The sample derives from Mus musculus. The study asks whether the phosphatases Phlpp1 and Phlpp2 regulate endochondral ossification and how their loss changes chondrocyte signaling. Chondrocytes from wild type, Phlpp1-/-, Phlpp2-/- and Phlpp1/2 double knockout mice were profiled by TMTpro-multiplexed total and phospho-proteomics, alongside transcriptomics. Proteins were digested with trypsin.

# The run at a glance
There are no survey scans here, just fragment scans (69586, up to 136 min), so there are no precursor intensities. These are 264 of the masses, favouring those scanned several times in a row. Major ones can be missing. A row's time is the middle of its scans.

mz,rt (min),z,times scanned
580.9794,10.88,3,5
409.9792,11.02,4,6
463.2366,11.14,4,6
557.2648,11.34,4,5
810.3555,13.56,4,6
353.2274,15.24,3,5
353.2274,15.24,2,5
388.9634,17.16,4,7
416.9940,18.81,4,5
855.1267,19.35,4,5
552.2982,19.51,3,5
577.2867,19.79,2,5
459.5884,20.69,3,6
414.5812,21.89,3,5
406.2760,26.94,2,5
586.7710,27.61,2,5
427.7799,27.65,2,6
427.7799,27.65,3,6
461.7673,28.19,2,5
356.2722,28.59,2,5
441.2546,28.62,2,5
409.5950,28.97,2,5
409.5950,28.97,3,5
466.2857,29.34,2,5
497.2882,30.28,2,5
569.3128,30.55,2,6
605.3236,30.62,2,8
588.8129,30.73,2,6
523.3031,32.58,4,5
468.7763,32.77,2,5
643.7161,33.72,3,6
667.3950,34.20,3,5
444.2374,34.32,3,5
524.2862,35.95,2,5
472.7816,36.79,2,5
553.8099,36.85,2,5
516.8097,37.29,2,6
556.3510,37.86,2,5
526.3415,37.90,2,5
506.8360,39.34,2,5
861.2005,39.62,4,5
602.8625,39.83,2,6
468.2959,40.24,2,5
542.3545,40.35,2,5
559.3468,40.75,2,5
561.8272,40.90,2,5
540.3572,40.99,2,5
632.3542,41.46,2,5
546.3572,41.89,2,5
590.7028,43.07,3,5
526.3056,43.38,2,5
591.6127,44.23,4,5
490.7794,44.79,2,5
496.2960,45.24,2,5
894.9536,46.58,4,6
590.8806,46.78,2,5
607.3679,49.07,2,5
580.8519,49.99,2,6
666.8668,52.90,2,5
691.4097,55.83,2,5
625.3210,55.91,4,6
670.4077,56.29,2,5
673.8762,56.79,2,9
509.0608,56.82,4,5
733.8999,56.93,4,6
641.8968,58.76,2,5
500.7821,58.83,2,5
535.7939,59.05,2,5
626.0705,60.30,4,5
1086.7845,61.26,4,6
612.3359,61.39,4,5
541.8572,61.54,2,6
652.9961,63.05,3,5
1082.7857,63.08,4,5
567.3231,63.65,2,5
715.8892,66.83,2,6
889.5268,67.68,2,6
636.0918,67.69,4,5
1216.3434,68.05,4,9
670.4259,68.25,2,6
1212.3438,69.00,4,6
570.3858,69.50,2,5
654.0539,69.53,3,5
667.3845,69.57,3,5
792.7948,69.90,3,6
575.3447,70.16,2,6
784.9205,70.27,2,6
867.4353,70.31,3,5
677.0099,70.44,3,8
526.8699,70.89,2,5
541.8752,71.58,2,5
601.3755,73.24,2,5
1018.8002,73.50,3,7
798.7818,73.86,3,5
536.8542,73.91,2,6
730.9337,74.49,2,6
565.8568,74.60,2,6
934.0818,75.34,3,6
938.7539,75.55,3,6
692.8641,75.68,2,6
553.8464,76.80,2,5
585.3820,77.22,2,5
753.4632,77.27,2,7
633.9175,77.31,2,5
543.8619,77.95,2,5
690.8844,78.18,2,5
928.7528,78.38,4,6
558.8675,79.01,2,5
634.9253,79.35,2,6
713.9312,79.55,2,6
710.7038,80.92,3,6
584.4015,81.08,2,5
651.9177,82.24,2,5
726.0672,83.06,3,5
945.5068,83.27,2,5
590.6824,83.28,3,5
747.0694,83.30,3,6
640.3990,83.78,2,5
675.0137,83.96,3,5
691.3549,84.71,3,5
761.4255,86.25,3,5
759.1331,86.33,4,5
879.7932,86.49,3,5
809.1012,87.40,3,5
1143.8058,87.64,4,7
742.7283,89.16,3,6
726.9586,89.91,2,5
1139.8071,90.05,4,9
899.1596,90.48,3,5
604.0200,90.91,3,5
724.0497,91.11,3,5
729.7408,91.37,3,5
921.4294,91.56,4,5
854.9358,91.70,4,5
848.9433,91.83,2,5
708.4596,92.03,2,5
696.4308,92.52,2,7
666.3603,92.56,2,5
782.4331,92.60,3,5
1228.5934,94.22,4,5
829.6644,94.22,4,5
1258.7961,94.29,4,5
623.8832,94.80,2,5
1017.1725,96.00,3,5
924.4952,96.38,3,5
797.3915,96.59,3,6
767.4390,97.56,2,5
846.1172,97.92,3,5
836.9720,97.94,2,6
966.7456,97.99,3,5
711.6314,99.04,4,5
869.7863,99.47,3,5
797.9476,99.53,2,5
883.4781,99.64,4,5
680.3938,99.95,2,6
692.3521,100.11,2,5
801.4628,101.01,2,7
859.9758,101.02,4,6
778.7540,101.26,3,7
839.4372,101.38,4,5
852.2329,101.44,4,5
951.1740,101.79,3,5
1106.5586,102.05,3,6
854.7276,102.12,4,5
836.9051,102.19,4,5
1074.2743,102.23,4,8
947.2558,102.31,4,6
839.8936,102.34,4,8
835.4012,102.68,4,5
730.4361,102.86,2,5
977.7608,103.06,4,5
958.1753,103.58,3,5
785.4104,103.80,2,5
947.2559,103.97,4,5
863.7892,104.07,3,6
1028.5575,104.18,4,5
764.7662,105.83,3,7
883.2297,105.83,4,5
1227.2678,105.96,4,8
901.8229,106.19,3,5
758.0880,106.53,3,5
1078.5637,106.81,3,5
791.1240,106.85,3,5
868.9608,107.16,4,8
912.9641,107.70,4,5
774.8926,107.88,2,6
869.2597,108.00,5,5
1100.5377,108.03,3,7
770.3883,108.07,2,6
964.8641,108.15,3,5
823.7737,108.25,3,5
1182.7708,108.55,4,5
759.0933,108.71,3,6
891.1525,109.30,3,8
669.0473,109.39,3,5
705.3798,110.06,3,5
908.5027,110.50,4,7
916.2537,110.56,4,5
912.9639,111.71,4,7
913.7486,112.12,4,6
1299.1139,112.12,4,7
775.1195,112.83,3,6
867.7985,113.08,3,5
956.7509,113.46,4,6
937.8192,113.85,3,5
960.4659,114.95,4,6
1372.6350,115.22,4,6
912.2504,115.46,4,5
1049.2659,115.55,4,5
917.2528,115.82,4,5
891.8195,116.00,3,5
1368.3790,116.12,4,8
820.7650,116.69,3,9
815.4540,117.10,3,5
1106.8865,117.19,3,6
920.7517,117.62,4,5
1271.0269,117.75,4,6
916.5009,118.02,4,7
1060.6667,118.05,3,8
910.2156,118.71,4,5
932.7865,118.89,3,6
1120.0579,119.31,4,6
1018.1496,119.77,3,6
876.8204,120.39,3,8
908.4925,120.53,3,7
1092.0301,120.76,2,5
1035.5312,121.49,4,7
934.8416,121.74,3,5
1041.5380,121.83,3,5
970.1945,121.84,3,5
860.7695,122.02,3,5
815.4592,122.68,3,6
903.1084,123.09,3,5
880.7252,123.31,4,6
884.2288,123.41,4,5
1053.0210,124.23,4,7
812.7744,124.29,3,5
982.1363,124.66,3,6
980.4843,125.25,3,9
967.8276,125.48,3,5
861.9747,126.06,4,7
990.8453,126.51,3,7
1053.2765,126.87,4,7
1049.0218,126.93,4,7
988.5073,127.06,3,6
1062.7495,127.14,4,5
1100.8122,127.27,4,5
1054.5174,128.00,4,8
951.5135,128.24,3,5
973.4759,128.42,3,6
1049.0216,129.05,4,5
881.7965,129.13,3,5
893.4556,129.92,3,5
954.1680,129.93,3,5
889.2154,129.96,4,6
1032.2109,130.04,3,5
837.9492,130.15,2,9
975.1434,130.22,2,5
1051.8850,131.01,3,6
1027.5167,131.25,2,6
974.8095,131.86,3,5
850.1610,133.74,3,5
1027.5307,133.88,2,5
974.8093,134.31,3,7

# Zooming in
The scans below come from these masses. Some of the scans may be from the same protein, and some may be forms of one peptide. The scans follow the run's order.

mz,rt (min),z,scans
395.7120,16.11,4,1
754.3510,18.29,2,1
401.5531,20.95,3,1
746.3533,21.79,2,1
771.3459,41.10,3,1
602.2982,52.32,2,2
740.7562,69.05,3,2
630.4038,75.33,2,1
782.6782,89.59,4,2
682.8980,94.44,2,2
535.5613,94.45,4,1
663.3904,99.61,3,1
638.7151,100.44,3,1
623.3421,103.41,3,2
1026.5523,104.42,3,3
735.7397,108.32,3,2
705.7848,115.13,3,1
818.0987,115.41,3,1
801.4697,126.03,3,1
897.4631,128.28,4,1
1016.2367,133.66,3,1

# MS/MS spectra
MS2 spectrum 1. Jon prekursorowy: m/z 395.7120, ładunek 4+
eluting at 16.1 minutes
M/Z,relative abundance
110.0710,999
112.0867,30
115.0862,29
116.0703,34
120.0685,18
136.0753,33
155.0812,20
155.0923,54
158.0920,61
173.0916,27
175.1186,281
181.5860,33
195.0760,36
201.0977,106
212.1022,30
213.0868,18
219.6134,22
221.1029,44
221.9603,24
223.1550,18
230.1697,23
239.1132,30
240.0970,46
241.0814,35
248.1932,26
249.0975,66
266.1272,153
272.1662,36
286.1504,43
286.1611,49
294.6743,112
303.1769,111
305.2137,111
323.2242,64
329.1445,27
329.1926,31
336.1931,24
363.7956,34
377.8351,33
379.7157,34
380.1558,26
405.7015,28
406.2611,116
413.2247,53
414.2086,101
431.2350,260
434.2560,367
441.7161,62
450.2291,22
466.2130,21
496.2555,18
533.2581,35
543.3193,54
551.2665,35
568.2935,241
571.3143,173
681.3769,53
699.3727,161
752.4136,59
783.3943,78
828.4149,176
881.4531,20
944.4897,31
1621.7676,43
Fragment assignments:
- imm(H), 110.0710
- b1, 434.2560
- y1, 175.1186
- y3, 431.2350
- y4, 568.2935
- b4, 828.4149
- b2, 571.3143
- b3, 699.3727
- a1, 406.2611
- intact tag, 305.2137
- y2, 303.1769
- y3-NH3, 414.2086
- b5-NH3(2+), 441.7161
- y1-NH3, 158.0920
- y6, 752.4136
- a2, 543.3193
- y3-H2O, 413.2247
- y5, 681.3769
- b2(2+), 286.1611
- y2-NH3, 286.1504
- y4-NH3, 551.2665
- imm(R-NH3), 112.0867
- b4-H2O(2+), 405.7015
- internal-QEA, 329.1445
- b5(2+), 450.2291
- y7, 881.4531
- y8-H2O(2+), 496.2555
Candidates: {"[TMTpro]-EHQEALHQQR": "99%"}
Source protein: Golgi integral membrane protein 4 (Golim4, Q8BXA1)

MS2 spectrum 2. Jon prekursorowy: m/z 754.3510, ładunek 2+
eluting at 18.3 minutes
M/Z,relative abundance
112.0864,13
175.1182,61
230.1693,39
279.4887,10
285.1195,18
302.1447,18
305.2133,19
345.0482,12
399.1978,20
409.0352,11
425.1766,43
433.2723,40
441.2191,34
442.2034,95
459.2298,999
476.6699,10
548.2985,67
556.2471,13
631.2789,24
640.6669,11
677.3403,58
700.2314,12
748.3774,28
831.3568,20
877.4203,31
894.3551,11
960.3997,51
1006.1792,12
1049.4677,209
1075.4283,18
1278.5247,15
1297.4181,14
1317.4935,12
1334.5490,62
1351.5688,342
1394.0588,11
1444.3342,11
Fragment assignments:
- y4, 459.2298
- b7, 1049.4677
- y4-NH3, 442.2034
- b2, 548.2985
- y1, 175.1182
- b3, 677.3403
- y9, 960.3997
- b1, 433.2723
- y4-H2O, 441.2191
- b5, 877.4203
- b4, 748.3774
- y6, 631.2789
- y8, 831.3568
- intact tag, 305.2133
- y10, 1075.4283
- internal-P[Oxidation]GN, 285.1195
- y5-H2O, 556.2471
- imm(R-NH3), 112.0864
Candidates: {"[TMTpro]-QDEAEGDP[Oxidation]GNR": "70%", "another sequence or form": "30%"}
Source protein: Golgi integral membrane protein 4 (Golim4, Q8BXA1), if the peptide is right

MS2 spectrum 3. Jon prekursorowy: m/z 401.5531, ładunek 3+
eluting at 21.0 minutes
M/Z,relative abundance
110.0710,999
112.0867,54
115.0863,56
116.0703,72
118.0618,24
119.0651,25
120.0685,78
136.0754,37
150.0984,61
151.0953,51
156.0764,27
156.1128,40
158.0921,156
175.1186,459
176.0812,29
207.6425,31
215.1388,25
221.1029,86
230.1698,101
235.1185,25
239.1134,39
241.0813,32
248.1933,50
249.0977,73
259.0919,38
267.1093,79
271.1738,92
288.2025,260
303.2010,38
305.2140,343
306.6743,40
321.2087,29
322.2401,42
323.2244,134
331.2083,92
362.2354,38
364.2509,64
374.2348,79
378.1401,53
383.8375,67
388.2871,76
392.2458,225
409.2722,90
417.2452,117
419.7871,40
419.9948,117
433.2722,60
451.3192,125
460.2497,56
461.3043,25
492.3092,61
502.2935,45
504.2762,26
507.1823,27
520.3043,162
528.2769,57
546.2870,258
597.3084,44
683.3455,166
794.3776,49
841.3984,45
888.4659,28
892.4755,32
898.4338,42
Fragment assignments:
- imm(H), 110.0710
- y1, 175.1186
- intact tag, 305.2140
- y2, 288.2025
- y4, 546.2870
- b1, 392.2458
- y5, 683.3455
- b2, 520.3043
- y1-NH3, 158.0921
- y3, 417.2452
- y2-NH3, 271.1738
- internal-HE, 267.1093
- internal-HE-H2O, 249.0977
- a1, 364.2509
- a2, 492.3092
- y4-H2O, 528.2769
- imm(R-NH3), 112.0867
- y6-NH3, 794.3776
- b2-H2O, 502.2935
- internal-HE-CO, 239.1134
- internal-EE, 259.0919
- internal-EE-H2O, 241.0813
Candidates: {"[TMTpro]-SQHEELR": "99%"}
Source protein: Golgi integral membrane protein 4 (Golim4, Q8BXA1)

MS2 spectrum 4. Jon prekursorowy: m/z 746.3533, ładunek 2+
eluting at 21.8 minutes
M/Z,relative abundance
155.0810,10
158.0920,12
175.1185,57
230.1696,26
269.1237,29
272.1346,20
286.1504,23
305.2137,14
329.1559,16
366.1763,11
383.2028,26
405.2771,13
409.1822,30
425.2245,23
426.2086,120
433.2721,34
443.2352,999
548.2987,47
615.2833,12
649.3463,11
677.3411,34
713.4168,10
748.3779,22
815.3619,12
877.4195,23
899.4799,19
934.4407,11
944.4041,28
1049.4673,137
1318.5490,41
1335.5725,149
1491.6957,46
Fragment assignments:
- y4, 443.2352
- b7, 1049.4673
- y4-NH3, 426.2086
- y1, 175.1185
- b2, 548.2987
- parent, 1491.6957
- b3, 677.3411
- b1, 433.2721
- internal-PGN, 269.1237
- y9, 944.4041
- b5, 877.4195
- y4-H2O, 425.2245
- b4, 748.3779
- y2-NH3, 272.1346
- y3-NH3, 329.1559
- intact tag, 305.2137
- a1, 405.2771
- y6, 615.2833
- y8, 815.3619
- y1-NH3, 158.0920
- a3, 649.3463
- b6, 934.4407
- internal-PG, 155.0810
Candidates: {"[TMTpro]-QDEAEGDPGNR": "99%"}
Source protein: Golgi integral membrane protein 4 (Golim4, Q8BXA1)

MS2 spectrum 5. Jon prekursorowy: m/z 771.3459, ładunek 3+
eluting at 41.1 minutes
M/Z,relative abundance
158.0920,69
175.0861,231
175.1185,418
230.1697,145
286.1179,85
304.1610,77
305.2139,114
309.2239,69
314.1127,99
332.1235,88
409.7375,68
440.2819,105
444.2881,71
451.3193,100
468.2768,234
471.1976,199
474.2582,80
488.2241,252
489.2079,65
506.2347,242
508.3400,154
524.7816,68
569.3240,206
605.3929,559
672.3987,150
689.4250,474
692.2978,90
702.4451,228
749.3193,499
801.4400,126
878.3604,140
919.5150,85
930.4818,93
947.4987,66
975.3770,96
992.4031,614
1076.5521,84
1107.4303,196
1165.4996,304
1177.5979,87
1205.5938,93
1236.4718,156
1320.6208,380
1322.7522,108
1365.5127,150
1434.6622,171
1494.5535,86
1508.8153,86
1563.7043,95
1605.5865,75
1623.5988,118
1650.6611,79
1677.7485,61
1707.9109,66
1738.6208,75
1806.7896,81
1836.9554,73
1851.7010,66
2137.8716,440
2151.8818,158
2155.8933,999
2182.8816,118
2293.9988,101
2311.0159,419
Fragment assignments:
- y8, 992.4031
- y6, 749.3193
- b3, 689.4250
- y1, 175.1185
- b8, 1320.6208
- y3-H2O, 488.2241
- y3, 506.2347
- y9, 1107.4303
- b9, 1434.6622
- y10, 1236.4718
- b3-NH3, 672.3987
- y11, 1365.5127
- y7, 878.3604
- b4-NH3, 801.4400
- y13, 1623.5988
- intact tag, 305.2139
- internal-EW[Oxidation]-H2O, 314.1127
- y8-NH3, 975.3770
- b10, 1563.7043
- b7, 1205.5938
- b5-NH3, 930.4818
- y5, 692.2978
- internal-EW[Oxidation], 332.1235
- a7, 1177.5979
- y12, 1494.5535
- b6, 1076.5521
- b13, 1806.7896
- b5(2+), 474.2582
- y2, 304.1610
- y13-H2O, 1605.5865
- y14, 1738.6208
- y1-NH3, 158.0920
- b4(2+), 409.7375
- y15, 1851.7010
- y3-NH3, 489.2079
- b12, 1677.7485
Candidates: {"[TMTpro]-RLDEEEEDNEGGEW[Oxidation]ER": "90%"}
Source protein: Eukaryotic translation initiation factor 3 subunit C (Eif3c, Q8R1B4)

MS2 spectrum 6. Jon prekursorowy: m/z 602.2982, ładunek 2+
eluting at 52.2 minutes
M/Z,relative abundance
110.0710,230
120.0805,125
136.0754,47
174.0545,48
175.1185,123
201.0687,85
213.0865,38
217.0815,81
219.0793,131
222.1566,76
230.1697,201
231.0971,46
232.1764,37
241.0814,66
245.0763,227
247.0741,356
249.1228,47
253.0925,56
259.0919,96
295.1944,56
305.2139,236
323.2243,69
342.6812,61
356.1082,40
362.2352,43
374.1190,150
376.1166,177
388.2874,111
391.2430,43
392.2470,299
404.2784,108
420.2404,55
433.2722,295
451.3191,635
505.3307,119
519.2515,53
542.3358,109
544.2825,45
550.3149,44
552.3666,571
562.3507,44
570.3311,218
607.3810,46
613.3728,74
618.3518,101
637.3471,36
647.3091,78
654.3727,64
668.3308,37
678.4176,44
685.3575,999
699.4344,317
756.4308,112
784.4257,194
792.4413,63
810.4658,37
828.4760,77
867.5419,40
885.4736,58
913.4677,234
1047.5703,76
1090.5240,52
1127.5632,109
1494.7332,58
Fragment assignments:
- y1, 451.3191
- y2, 552.3666
- b2, 247.0741
- y3, 699.4344
- intact tag, 305.2139
- b3, 376.1166
- internal-DEE, 374.1190
- a2, 219.0793
- imm(F), 120.0805
- y4, 828.4760
- internal-DEE-H2O, 356.1082
- y4-H2O, 810.4658
Candidates: {"MDEEFTK[TMTpro]": "98%"}
Source protein: Eukaryotic translation initiation factor 3 subunit C (Eif3c, Q8R1B4)

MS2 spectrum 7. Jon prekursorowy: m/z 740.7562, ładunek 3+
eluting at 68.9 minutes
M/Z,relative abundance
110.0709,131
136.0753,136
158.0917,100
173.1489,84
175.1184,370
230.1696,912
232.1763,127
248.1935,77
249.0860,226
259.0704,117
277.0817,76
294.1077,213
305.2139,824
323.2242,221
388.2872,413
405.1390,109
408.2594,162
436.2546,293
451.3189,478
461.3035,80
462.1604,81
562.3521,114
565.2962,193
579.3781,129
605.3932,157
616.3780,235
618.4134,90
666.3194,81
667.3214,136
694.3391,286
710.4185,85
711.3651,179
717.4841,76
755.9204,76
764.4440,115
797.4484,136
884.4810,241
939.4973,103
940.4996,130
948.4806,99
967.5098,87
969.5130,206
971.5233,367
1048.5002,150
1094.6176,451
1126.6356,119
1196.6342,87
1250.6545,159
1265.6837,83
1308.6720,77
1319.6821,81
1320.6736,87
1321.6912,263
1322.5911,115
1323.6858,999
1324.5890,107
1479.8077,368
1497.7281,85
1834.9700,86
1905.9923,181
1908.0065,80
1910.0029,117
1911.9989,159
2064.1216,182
Fragment assignments:
- intact tag, 305.2139
- y1, 451.3189
- y7, 1094.6176
- b1, 436.2546
- b3, 694.3391
- y5, 884.4810
- b2, 565.2962
- a1, 408.2594
- y4, 797.4484
- y2, 579.3781
- b4, 1126.6356
- y2-NH3, 562.3521
- y3, 710.4185
- b8(2+), 755.9204
Candidates: {"[TMTpro]-MEEK[TMTpro]PLSSMQK[TMTpro]": "99%"}
Source protein: Golgi integral membrane protein 4 (Golim4, Q8BXA1)

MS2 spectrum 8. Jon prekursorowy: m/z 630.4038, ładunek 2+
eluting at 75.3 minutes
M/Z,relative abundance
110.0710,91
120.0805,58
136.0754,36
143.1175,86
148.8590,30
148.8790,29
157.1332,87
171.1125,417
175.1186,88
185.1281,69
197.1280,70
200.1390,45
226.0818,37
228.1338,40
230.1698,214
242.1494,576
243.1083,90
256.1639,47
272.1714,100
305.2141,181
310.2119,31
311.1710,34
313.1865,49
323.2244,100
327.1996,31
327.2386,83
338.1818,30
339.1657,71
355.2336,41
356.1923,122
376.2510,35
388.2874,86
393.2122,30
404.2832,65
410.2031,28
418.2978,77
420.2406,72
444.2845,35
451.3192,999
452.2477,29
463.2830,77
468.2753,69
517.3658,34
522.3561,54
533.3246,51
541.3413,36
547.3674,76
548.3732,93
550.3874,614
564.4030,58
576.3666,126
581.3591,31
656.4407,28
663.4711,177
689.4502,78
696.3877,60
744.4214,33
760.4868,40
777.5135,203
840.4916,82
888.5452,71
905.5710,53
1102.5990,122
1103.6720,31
Fragment assignments:
- y1, 451.3192
- y2, 550.3874
- b3, 242.1494
- b2, 171.1125
- y4, 777.5135
- intact tag, 305.2141
- y3, 663.4711
- internal-LQN, 356.1923
- internal-QN, 243.1083
- internal-AL-CO, 157.1332
- a2, 143.1175
- a4, 327.2386
- y5-NH3, 888.5452
- internal-AL, 185.1281
- y5, 905.5710
- internal-ALQ, 313.1865
- internal-AAL, 256.1639
- internal-NL-CO, 200.1390
- b4, 355.2336
- internal-NL, 228.1338
- y4-NH3, 760.4868
- internal-NLV, 327.1996
Candidates: {"VAALQNLVK[TMTpro]": "99%"}
Source protein: Importin subunit beta-1 (Kpnb1, P70168)

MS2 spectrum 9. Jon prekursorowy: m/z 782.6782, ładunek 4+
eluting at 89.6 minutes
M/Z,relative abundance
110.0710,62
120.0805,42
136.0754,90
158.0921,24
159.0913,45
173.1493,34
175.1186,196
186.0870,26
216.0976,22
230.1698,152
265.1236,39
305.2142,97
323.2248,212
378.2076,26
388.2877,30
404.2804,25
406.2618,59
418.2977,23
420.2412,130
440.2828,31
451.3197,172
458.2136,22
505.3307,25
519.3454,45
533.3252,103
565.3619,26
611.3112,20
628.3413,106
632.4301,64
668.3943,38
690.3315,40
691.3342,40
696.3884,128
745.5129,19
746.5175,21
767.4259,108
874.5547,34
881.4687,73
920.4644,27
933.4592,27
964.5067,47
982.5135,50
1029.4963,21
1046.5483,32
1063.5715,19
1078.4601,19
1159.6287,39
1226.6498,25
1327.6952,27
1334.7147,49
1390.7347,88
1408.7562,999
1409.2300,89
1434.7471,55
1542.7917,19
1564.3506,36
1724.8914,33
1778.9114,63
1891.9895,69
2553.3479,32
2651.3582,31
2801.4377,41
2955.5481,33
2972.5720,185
Fragment assignments:
- y1, 175.1186
- y6, 696.3884
- y7, 767.4259
- b2, 533.3252
- intact tag, 305.2142
- y8, 881.4687
- imm(H), 110.0710
- a1, 406.2618
- y9, 982.5135
- b24(2+), 1334.7147
- y9-H2O, 964.5067
- imm(F), 120.0805
- parent(2+), 1564.3506
- b24-NH3, 2651.3582
- a2, 505.3307
- y1-NH3, 158.0921
- y10-H2O, 1063.5715
Candidates: {"[TMTpro]-EVPISNGSGFVVASDGLIVTNAHVVADR": "90%"}
Source protein: Serine protease HTRA2, mitochondrial (Htra2, Q9JIY5)

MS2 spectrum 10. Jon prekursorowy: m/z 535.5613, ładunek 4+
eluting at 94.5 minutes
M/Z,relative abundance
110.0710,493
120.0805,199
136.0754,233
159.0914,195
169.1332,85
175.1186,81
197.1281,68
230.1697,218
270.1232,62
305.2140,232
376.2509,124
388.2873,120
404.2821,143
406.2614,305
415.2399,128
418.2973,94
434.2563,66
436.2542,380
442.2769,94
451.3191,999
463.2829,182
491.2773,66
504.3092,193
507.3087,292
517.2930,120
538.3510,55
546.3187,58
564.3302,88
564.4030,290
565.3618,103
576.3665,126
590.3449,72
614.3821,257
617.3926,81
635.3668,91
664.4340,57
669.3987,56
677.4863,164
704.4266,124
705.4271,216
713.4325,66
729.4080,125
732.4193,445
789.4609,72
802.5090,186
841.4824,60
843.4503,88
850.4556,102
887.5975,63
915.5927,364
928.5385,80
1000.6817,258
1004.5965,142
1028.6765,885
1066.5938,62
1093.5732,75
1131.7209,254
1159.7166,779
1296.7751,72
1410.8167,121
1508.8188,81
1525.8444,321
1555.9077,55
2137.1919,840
Fragment assignments:
- y1, 451.3191
- b6, 1028.6765
- b7, 1159.7166
- imm(H), 110.0710
- b5, 915.5927
- b10, 1525.8444
- a6, 1000.6817
- y2, 614.3821
- a7, 1131.7209
- imm(Y), 136.0754
- intact tag, 305.2140
- b4, 802.5090
- y3, 729.4080
- b9, 1410.8167
- y4, 843.4503
- b10-NH3, 1508.8188
- b8, 1296.7751
- a5, 887.5975
Candidates: {"[TMTpro]-RLVELLMHNDYK[TMTpro]": "99%"}
Source protein: Importin subunit alpha-5 (Kpna1, Q60960) (or a close relative)
Likely co-fragmented peptide: [TMTpro]-AQIDPVLLK[TMTpro] [z=3] - b2 504.3092, y2 564.4030, b3 617.3926, y3 677.4863, b4 732.4193, b6 928.5385

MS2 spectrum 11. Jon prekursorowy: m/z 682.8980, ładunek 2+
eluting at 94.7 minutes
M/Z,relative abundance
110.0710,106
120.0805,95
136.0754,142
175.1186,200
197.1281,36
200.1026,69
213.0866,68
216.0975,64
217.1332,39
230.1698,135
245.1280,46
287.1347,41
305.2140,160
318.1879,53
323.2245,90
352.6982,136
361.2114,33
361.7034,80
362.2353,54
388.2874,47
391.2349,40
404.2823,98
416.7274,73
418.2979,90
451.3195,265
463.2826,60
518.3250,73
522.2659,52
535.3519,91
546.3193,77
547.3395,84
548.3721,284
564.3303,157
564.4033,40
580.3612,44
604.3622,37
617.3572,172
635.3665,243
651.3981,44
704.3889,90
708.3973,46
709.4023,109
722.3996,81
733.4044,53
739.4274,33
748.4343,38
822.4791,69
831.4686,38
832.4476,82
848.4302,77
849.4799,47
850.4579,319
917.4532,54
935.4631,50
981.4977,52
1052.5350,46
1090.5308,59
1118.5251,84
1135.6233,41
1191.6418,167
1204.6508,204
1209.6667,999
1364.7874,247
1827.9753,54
Fragment assignments:
- parent, 1364.7874
- y1, 175.1186
- y5, 617.3572
- intact tag, 305.2140
- b1, 362.2353
- b2, 522.2659
- b5, 849.4799
- y2-NH3, 287.1347
- b5-H2O, 831.4686
- b4, 748.4343
Candidates: {"[TMTpro]-GC[Carbamidomethyl]ILTLVER": "90%"}
Source protein: Eukaryotic translation initiation factor 3 subunit C (Eif3c, Q8R1B4)

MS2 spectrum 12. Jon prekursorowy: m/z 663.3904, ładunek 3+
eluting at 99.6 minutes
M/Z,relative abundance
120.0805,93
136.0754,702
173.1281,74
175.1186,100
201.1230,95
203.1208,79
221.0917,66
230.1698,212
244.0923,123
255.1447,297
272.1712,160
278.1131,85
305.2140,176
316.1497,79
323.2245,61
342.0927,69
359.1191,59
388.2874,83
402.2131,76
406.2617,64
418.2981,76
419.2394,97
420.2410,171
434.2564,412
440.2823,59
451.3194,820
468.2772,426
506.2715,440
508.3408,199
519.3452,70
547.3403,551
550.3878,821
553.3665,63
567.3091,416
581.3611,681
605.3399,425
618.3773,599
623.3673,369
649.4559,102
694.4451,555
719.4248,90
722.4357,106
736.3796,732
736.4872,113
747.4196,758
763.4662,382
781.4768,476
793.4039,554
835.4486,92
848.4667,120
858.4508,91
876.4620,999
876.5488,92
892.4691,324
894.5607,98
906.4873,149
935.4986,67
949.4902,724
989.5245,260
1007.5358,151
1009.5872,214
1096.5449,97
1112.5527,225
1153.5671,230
Fragment assignments:
- y2, 550.3878
- y1, 451.3194
- imm(Y), 136.0754
- b2, 581.3611
- b3, 694.4451
- b4, 781.4768
- b1, 468.2772
- b4-H2O, 763.4662
- b6, 1009.5872
- intact tag, 305.2140
- y4, 736.4872
- y3, 649.4559
- b5, 894.5607
- b5-H2O, 876.5488
- internal-SLD, 316.1497
- a2, 553.3665
- a1, 440.2823
- internal-DQD, 359.1191
Candidates: {"[TMTpro]-YIISLDQDSVVK[TMTpro]": "99%"}
Source protein: Prostaglandin F2 receptor negative regulator (Ptgfrn, Q9WV91)
Likely co-fragmented peptide: [TMTpro]-EIAEEYGGVMVSFPR [z=3] - y1 175.1186, y2 272.1712, y3 419.2394, y4 506.2715, b2 547.3403, y5 605.3399, b3 618.3773, y6 736.3796, b4 747.4196, y7 835.4486, b5 876.4620, y8 892.4691, y9 949.4902, b7 1096.5449, y10 1112.5527, b8 1153.5671

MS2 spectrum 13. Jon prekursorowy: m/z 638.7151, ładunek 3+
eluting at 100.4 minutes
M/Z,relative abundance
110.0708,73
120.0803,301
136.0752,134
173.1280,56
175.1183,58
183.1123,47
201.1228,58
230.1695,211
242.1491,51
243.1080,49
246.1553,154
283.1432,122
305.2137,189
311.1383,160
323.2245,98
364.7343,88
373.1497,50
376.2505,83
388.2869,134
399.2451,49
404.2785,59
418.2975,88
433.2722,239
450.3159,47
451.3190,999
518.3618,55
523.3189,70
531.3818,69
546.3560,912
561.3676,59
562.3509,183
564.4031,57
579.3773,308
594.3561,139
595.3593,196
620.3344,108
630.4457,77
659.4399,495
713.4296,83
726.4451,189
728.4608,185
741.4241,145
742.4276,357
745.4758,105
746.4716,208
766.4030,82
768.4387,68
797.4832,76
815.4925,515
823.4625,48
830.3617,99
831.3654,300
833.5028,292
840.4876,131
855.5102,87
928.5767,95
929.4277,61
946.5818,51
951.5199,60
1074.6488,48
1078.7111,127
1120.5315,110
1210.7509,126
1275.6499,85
Fragment assignments:
- y1, 451.3190
- b3, 546.3560
- b6-H2O, 815.4925
- b4, 659.4399
- y2, 579.3773
- imm(F), 120.0803
- b6, 833.5028
- b2, 433.2722
- b5, 746.4716
- intact tag, 305.2137
- y3, 726.4451
- b5-H2O, 728.4608
- y2-NH3, 562.3509
- y4, 840.4876
- b7-H2O, 928.5767
- y11-NH3(2+), 768.4387
- y5-NH3, 951.5199
- y2-H2O, 561.3676
- internal-LS, 201.1228
- internal-LS-CO, 173.1280
- a3, 518.3618
- internal-IQ, 242.1491
- b7, 946.5818
- internal-QN, 243.1080
- b8, 1074.6488
- y4-NH3, 823.4625
- internal-LS-H2O, 183.1123
Candidates: {"[TMTpro]-GALLSSIQNFQK[TMTpro]": "99%"}
Source protein: PX domain-containing protein kinase-like protein (Pxk, Q8BX57)

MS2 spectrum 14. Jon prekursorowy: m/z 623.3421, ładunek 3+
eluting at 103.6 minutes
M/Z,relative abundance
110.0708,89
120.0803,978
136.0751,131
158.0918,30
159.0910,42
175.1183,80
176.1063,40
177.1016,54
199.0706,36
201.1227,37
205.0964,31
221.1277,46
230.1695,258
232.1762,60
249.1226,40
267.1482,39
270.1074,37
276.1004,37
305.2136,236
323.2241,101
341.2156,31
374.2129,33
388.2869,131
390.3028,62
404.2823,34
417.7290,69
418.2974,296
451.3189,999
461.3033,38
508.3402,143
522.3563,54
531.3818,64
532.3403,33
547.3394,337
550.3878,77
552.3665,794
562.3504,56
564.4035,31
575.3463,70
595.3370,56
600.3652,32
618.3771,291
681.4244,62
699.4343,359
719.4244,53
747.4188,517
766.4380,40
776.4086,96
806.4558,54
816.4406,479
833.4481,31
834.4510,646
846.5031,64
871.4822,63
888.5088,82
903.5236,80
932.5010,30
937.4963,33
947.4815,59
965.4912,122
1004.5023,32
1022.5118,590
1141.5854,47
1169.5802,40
Fragment assignments:
- y1, 451.3189
- imm(F), 120.0803
- y2, 552.3665
- b5, 834.4510
- b7, 1022.5118
- b4, 747.4188
- b5-H2O, 816.4406
- y3, 699.4343
- b2, 547.3394
- b1, 418.2974
- b3, 618.3771
- intact tag, 305.2136
- b6, 965.4912
- y5, 903.5236
- y4, 846.5031
- y3-H2O, 681.4244
- a1, 390.3028
- b6-H2O, 947.4815
- internal-GF-CO, 177.1016
- a5, 806.4558
- a4, 719.4244
- a8, 1141.5854
- internal-FT-CO, 221.1277
- internal-FT, 249.1226
- b8, 1169.5802
- internal-SMG, 276.1004
- a6, 937.4963
- b7-H2O, 1004.5023
- b3-H2O, 600.3652
- internal-GF, 205.0964
- y3-H2O(2+), 341.2156
Candidates: {"[TMTpro]-LEAESMGFFTK[TMTpro]": "99%"}
Source protein: DCN1-like protein 5 (Dcun1d5, Q9CXV9)

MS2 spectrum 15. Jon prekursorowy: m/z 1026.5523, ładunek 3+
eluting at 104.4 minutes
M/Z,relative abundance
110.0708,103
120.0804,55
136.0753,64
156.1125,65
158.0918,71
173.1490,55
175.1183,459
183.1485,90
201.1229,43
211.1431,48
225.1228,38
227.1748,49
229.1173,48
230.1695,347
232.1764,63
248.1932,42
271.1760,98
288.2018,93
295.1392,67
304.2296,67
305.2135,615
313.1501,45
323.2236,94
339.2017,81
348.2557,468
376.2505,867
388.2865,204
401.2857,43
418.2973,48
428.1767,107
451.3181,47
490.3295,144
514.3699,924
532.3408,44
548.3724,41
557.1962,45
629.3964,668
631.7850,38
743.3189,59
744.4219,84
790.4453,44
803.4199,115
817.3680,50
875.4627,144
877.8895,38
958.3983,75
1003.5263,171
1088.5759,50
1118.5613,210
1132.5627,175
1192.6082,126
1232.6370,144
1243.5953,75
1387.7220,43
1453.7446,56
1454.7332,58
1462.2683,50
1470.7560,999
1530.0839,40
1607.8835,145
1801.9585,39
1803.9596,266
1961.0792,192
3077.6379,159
Fragment assignments:
- y12, 1470.7560
- y4, 514.3699
- b1, 376.2505
- y5, 629.3964
- intact tag, 305.2135
- a1, 348.2557
- y1, 175.1183
- b8, 1118.5613
- y9, 1132.5627
- b7, 1003.5263
- parent, 3077.6379
- b10, 1607.8835
- internal-GK[TMTpro], 490.3295
- y7, 875.4627
- b5, 803.4199
- internal-PSQD, 428.1767
- y2-NH3, 271.1760
- y2, 288.2018
- internal-PL-CO, 183.1485
- y6, 744.4219
- internal-PLQ, 339.2017
- y10-NH3, 1243.5953
- y1-NH3, 158.0918
- internal-PSQ-H2O, 295.1392
- internal-LL, 227.1748
- internal-PL, 211.1431
- internal-LD, 229.1173
- internal-PSQ, 313.1501
- a3, 532.3408
- y3, 401.2857
- internal-SL, 201.1229
Candidates: {"[TMTpro]-APSQDSLDGK[TMTpro]PLQEQMDDLLLR": "99%"}
Source protein: Eukaryotic translation initiation factor 2D (Eif2d, Q61211)

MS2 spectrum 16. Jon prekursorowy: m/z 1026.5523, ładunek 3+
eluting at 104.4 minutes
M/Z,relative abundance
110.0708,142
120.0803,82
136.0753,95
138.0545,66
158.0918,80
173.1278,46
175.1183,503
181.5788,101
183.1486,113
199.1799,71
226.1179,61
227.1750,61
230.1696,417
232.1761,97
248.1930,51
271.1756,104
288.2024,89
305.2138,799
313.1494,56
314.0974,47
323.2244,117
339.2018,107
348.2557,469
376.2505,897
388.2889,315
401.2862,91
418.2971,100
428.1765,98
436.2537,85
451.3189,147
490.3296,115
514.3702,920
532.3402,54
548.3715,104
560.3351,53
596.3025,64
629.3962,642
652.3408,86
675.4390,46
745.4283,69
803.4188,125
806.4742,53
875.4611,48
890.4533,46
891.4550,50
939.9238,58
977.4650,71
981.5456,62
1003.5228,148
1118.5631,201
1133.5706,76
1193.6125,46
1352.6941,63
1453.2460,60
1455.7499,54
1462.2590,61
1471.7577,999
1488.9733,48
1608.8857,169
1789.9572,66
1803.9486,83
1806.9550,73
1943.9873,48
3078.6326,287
Same precursor as scan 15 and at about the same time. Recurring here: scan 15's b5, b8, y1, y2, y3, y4, y5 and y7.
Fragment assignments:
- y4, 514.3702
- b1, 376.2505
- intact tag, 305.2138
- y5, 629.3962
- y1, 175.1183
- a1, 348.2557
- b8, 1118.5631
- b5, 803.4188
- internal-GK[TMTpro], 490.3296
- internal-PLQ, 339.2018
- y2-NH3, 271.1756
- internal-PSQD, 428.1765
- y3, 401.2862
- y2, 288.2024
- y1-NH3, 158.0918
- internal-LL-CO, 199.1799
- internal-PLQEQ, 596.3025
- internal-LL, 227.1750
- internal-PSQ, 313.1494
- a3, 532.3402
- b3, 560.3351
- b6 M+1, 891.4550
- y7, 875.4611
- b6, 890.4533
Candidates: {"[TMTpro]-APSQDSLDGK[TMTpro]PLQEQMDDLLLR": "99%"}
Source protein: Eukaryotic translation initiation factor 2D (Eif2d, Q61211)

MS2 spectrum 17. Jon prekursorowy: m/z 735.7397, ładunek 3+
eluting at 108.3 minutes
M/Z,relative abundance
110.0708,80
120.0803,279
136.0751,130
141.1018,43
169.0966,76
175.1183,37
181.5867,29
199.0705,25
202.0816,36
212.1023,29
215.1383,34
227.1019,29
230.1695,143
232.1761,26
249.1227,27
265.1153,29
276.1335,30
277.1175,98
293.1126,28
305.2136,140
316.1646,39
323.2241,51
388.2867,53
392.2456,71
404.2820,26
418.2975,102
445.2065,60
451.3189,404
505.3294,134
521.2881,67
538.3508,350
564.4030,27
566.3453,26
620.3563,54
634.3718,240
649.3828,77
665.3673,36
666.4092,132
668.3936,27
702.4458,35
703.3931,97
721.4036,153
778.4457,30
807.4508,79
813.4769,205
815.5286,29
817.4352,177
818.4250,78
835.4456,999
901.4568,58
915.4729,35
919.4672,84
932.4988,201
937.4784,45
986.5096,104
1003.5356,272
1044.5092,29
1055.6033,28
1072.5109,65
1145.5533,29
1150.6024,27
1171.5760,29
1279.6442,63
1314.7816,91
Fragment assignments:
- b5, 835.4456
- y1, 451.3189
- y2, 538.3508
- imm(F), 120.0803
- b7, 1003.5356
- b3, 634.3718
- y4, 813.4769
- b6, 932.4988
- b5-H2O, 817.4352
- b4, 721.4036
- intact tag, 305.2136
- b2, 505.3294
- y3, 666.4092
- b7-NH3, 986.5096
- internal-FE, 277.1175
- b4-H2O, 703.3931
- a5, 807.4508
- b5-NH3, 818.4250
- y3-NH3, 649.3828
- internal-PA, 169.0966
- b1, 392.2456
- b9, 1279.6442
- internal-PAFE, 445.2065
- internal-PA-CO, 141.1018
- internal-PAF, 316.1646
- internal-SN, 202.0816
- b6-NH3, 915.4729
- internal-FQ, 276.1335
- internal-NP, 212.1023
- y6, 1055.6033
- internal-FE-CO, 249.1227
- b8, 1150.6024
Candidates: {"[TMTpro]-SLESNPAFEIFQSK[TMTpro]": "99%"}
Source protein: Schlafen family member 9 (Slfn9, B1ARD6) (or a close relative)

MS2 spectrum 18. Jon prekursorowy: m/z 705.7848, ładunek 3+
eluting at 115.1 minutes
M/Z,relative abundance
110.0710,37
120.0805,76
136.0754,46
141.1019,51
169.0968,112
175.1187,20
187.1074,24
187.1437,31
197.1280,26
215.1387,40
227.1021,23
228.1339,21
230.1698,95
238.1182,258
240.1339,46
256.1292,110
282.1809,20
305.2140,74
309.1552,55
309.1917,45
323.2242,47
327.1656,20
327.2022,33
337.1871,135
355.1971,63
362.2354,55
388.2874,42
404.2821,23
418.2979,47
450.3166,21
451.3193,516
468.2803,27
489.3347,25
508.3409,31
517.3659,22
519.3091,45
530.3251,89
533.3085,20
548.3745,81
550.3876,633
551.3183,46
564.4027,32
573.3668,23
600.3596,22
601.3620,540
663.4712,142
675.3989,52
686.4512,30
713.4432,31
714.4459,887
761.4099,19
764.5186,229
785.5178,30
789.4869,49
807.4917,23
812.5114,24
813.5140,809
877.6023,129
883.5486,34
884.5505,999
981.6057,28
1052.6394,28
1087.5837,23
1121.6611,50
Fragment assignments:
- b7, 884.5505
- b5, 714.4459
- b6, 813.5140
- y2, 550.3876
- b4, 601.3620
- y1, 451.3193
- internal-PAS-H2O, 238.1182
- y4, 764.5186
- y3, 663.4712
- y5, 877.6023
- internal-PA, 169.0968
- internal-PAS, 256.1292
- b3, 530.3251
- intact tag, 305.2140
- internal-PASV, 355.1971
- b1, 362.2354
- internal-PA-CO, 141.1019
- b10-H2O, 1121.6611
- internal-PAA, 240.1339
- internal-IT, 215.1387
- internal-IT-CO, 187.1437
- a5, 686.4512
- a6, 785.5178
- b9, 1052.6394
- b8, 981.6057
- internal-PASVI, 468.2803
- internal-IT-H2O, 197.1280
- internal-SV, 187.1074
- a4, 573.3668
- internal-APAS, 327.1656
Candidates: {"[TMTpro]-GPAALVAPASVITIVK[TMTpro]": "99%"}
Source protein: Transcription factor MafF (Maff, O54791)

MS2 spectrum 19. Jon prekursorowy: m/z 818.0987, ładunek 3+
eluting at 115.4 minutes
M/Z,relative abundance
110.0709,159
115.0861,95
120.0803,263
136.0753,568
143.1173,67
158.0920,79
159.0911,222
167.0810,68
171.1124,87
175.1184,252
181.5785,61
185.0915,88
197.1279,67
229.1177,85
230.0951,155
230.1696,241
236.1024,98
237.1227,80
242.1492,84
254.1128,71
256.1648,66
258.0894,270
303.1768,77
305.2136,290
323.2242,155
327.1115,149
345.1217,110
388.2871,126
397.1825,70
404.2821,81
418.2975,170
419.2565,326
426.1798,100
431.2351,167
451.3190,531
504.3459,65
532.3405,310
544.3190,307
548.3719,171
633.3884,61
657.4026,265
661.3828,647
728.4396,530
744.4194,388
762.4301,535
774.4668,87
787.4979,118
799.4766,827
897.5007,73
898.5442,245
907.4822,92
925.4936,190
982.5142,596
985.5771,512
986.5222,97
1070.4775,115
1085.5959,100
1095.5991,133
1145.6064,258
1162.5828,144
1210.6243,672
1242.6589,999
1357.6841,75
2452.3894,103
Fragment assignments:
- y11, 1242.6589
- y7, 799.4766
- b8, 1210.6243
- b3, 661.3828
- b6, 982.5142
- imm(Y), 136.0753
- b4, 762.4301
- y6, 728.4396
- y9, 985.5771
- b4-H2O, 744.4194
- b1, 419.2565
- b2, 532.3405
- y4, 544.3190
- intact tag, 305.2136
- internal-PC[Carbamidomethyl], 258.0894
- y5, 657.4026
- y10, 1145.6064
- y1, 175.1184
- y8, 898.5442
- b5, 925.4936
- y3, 431.2351
- internal-PC[Carbamidomethyl]-CO, 230.0951
- internal-PC[Carbamidomethyl]S-H2O, 327.1115
- b7, 1095.5991
- internal-PC[Carbamidomethyl]S, 345.1217
- b5-H2O, 907.4822
- internal-GL, 171.1124
- internal-LD, 229.1177
- internal-LQ, 242.1492
- y1-NH3, 158.0920
- y2, 303.1768
- y12, 1357.6841
- a5, 897.5007
- internal-GL-CO, 143.1173
- internal-AAI, 256.1648
- a2, 504.3459
- a3, 633.3884
Candidates: {"[TMTpro]-NLETYGLDPC[Carbamidomethyl]SVAAILQQR": "99%"}
Source protein: Eukaryotic translation initiation factor 2D (Eif2d, Q61211)

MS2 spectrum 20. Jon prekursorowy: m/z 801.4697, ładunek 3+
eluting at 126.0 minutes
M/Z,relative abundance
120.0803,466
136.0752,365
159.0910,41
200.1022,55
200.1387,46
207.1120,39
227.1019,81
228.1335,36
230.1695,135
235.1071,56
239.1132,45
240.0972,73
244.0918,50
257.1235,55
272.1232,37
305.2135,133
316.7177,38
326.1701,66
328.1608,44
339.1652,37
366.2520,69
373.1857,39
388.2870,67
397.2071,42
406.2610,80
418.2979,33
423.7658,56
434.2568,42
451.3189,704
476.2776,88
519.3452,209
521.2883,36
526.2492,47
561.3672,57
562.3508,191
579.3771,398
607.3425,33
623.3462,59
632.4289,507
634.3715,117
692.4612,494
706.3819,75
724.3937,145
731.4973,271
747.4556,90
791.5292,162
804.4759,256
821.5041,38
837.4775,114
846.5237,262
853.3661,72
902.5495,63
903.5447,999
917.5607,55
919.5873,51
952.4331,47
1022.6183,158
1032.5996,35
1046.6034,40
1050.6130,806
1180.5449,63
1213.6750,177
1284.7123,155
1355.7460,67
Fragment assignments:
- b6, 903.5447
- b7, 1050.6130
- y1, 451.3189
- b3, 632.4289
- y3, 692.4612
- imm(F), 120.0803
- y2, 579.3771
- imm(Y), 136.0752
- b4, 731.4973
- b5, 846.5237
- b2, 519.3452
- y2-NH3, 562.3508
- b8, 1213.6750
- y4, 791.5292
- a7, 1022.6183
- b9, 1284.7123
- intact tag, 305.2135
- b1, 406.2610
- b10, 1355.7460
- y2-H2O, 561.3672
- internal-YA, 235.1071
- internal-AQ, 200.1022
- internal-QQ, 257.1235
- y5, 919.5873
- internal-QV-CO, 200.1387
- internal-AQQ, 328.1608
- internal-YA-CO, 207.1120
- internal-VDG, 272.1232
- internal-QV, 228.1335
- b7-H2O, 1032.5996
Candidates: {"[TMTpro]-TLLVDGFYAAQQVLQK[TMTpro]": "99%"}
Source protein: Trimethyllysine dioxygenase, mitochondrial (Tmlhe, Q91ZE0)

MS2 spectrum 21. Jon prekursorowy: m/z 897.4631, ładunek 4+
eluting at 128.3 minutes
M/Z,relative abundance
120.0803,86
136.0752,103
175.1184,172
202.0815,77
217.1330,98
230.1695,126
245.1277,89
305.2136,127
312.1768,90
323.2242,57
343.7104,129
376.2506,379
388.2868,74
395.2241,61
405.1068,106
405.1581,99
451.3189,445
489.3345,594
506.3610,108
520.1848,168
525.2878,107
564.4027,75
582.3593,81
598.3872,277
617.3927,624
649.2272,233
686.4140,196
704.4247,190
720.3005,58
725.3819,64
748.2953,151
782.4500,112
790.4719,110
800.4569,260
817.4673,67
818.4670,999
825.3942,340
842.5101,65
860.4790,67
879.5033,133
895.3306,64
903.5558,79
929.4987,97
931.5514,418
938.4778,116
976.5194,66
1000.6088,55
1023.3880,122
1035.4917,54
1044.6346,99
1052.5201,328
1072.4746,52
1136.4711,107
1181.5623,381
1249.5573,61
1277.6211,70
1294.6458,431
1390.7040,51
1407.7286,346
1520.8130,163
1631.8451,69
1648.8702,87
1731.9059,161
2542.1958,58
Fragment assignments:
- b5, 818.4670
- b3, 617.3927
- b2, 489.3345
- y11, 1294.6458
- b6, 931.5514
- y10, 1181.5623
- b1, 376.2506
- y12, 1407.7286
- y7, 825.3942
- y9, 1052.5201
- b5-H2O, 800.4569
- internal-PFC[Carbamidomethyl]DE, 649.2272
- b4-H2O, 686.4140
- b4, 704.4247
- y1, 175.1184
- internal-PFC[Carbamidomethyl]D, 520.1848
- y13, 1520.8130
- y15-CH4SO, 1731.9059
- internal-PFC[Carbamidomethyl]DEV, 748.2953
- intact tag, 305.2136
- y8, 938.4778
- a5, 790.4719
- y4, 525.2878
- internal-C[Carbamidomethyl]DE, 405.1068
- b7, 1044.6346
- internal-PFC[Carbamidomethyl], 405.1581
- internal-PF-CO, 217.1330
- y2, 312.1768
- internal-PF, 245.1277
- y14, 1648.8702
- imm(F), 120.0803
- a6, 903.5558
- internal-SN, 202.0815
- y11-NH3, 1277.6211
- y14-NH3, 1631.8451
- y9-NH3, 1035.4917
- y12-NH3, 1390.7040
Candidates: {"[TMTpro]-ALQSNILPFC[Carbamidomethyl]DEVM[Oxidation]QLLLENLGNENVHR": "99%"}
Source protein: Importin subunit beta-1 (Kpnb1, P70168)

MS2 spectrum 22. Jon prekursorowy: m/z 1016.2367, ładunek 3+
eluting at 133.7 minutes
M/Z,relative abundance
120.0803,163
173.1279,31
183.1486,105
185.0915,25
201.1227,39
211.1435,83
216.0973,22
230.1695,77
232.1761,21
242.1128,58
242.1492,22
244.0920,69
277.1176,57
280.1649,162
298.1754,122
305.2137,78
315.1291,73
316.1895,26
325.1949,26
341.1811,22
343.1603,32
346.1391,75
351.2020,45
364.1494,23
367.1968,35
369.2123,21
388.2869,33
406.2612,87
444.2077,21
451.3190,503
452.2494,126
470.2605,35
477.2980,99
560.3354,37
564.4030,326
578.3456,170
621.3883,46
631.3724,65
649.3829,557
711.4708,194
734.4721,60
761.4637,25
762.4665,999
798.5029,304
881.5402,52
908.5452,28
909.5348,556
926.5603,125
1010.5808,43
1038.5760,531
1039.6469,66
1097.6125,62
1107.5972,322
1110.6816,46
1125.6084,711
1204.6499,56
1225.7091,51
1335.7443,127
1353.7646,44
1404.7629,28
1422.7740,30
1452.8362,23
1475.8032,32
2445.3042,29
Fragment assignments:
- b5, 762.4665
- b8, 1125.6084
- b4, 649.3829
- b6, 909.5348
- b7, 1038.5760
- y1, 451.3190
- y2, 564.4030
- b8-H2O, 1107.5972
- y4, 798.5029
- y3, 711.4708
- b3, 578.3456
- imm(F), 120.0803
- internal-SPL-H2O, 280.1649
- b10, 1335.7443
- y5, 926.5603
- internal-SPL, 298.1754
- internal-PL-CO, 183.1486
- b2, 477.2980
- b1, 406.2612
- internal-PL, 211.1435
- intact tag, 305.2137
- internal-FES-H2O, 346.1391
- internal-QDA, 315.1291
- internal-QD, 244.0920
- y6, 1039.6469
- b4-H2O, 631.3724
- a8, 1097.6125
- a5, 734.4721
- internal-FE, 277.1176
- b9-H2O, 1204.6499
- a6, 881.5402
- y8, 1225.7091
- y7, 1110.6816
- a4, 621.3883
- y9, 1353.7646
- a7, 1010.5808
- internal-LS, 201.1227
- b3-H2O, 560.3354
- internal-PLSAT, 470.2605
- b12-H2O, 1475.8032
- internal-VQD, 343.1603
- internal-LS-CO, 173.1279
- b11, 1422.7740
- y5-H2O, 908.5452
- b11-H2O, 1404.7629
- internal-SP, 185.0915
- y10, 1452.8362
- internal-FES, 364.1494
- internal-LQ, 242.1492
- internal-QS, 216.0973
- internal-TVQD, 444.2077
- internal-PLSA, 369.2123
Candidates: {"[TMTpro]-TATALFESPLSATVQDALQSFLK[TMTpro]": "99%"}
Source protein: Regulator of microtubule dynamics protein 3 (Rmdn3, Q3UJU9)

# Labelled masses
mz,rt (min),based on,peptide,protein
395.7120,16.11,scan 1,[TMTpro]-EHQEALHQQR,Golim4
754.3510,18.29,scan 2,[TMTpro]-QDEAEGDP[Oxidation]GNR (uncertain),"Golim4, if the peptide is right"
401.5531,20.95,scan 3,[TMTpro]-SQHEELR,Golim4
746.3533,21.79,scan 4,[TMTpro]-QDEAEGDPGNR,Golim4
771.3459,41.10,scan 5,[TMTpro]-RLDEEEEDNEGGEW[Oxidation]ER,Eif3c
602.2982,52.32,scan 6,MDEEFTK[TMTpro],Eif3c
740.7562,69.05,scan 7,[TMTpro]-MEEK[TMTpro]PLSSMQK[TMTpro],Golim4
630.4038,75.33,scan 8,VAALQNLVK[TMTpro],Kpnb1
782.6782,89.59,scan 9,[TMTpro]-EVPISNGSGFVVASDGLIVTNAHVVADR,Htra2
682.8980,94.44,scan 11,[TMTpro]-GC[Carbamidomethyl]ILTLVER,Eif3c
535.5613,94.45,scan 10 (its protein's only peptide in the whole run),[TMTpro]-RLVELLMHNDYK[TMTpro],Kpna1 (or a close relative) (rests on one peptide)
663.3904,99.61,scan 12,[TMTpro]-YIISLDQDSVVK[TMTpro],Ptgfrn
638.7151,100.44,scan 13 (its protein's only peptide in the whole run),[TMTpro]-GALLSSIQNFQK[TMTpro],Pxk (rests on one peptide)
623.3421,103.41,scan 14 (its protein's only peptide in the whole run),[TMTpro]-LEAESMGFFTK[TMTpro],Dcun1d5 (rests on one peptide)
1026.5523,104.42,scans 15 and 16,[TMTpro]-APSQDSLDGK[TMTpro]PLQEQMDDLLLR,Eif2d
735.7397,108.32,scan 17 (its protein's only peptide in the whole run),[TMTpro]-SLESNPAFEIFQSK[TMTpro],Slfn9 (or a close relative) (rests on one peptide)
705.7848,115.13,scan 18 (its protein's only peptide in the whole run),[TMTpro]-GPAALVAPASVITIVK[TMTpro],Maff (rests on one peptide)
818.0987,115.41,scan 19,[TMTpro]-NLETYGLDPC[Carbamidomethyl]SVAAILQQR,Eif2d
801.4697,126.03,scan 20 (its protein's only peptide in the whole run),[TMTpro]-TLLVDGFYAAQQVLQK[TMTpro],Tmlhe (rests on one peptide)
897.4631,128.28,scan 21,[TMTpro]-ALQSNILPFC[Carbamidomethyl]DEVM[Oxidation]QLLLENLGNENVHR,Kpnb1
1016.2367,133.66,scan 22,[TMTpro]-TATALFESPLSATVQDALQSFLK[TMTpro],Rmdn3

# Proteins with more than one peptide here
- Scans 1, 3, 4 and 7: 4 peptides of Golgi integral membrane protein 4 (Golim4, Q8BXA1). These scans cover residues 123-129, 266-276, 392-401 and 476-486 of its 655 residues. Scan 2 may belong here too.
- Scans 5, 6 and 11: 3 peptides of Eukaryotic translation initiation factor 3 subunit C (Eif3c, Q8R1B4). These scans cover residues 286-301 and 440-455 of its 911 residues.
- Scans 8 and 21: 2 peptides of Importin subunit beta-1 (Kpnb1, P70168). These scans cover residues 235-243 and 680-707 of its 876 residues.
- Scans 15, 16 and 19: 2 peptides of Eukaryotic translation initiation factor 2D (Eif2d, Q61211). These scans cover residues 236-257 and 496-514 of its 570 residues.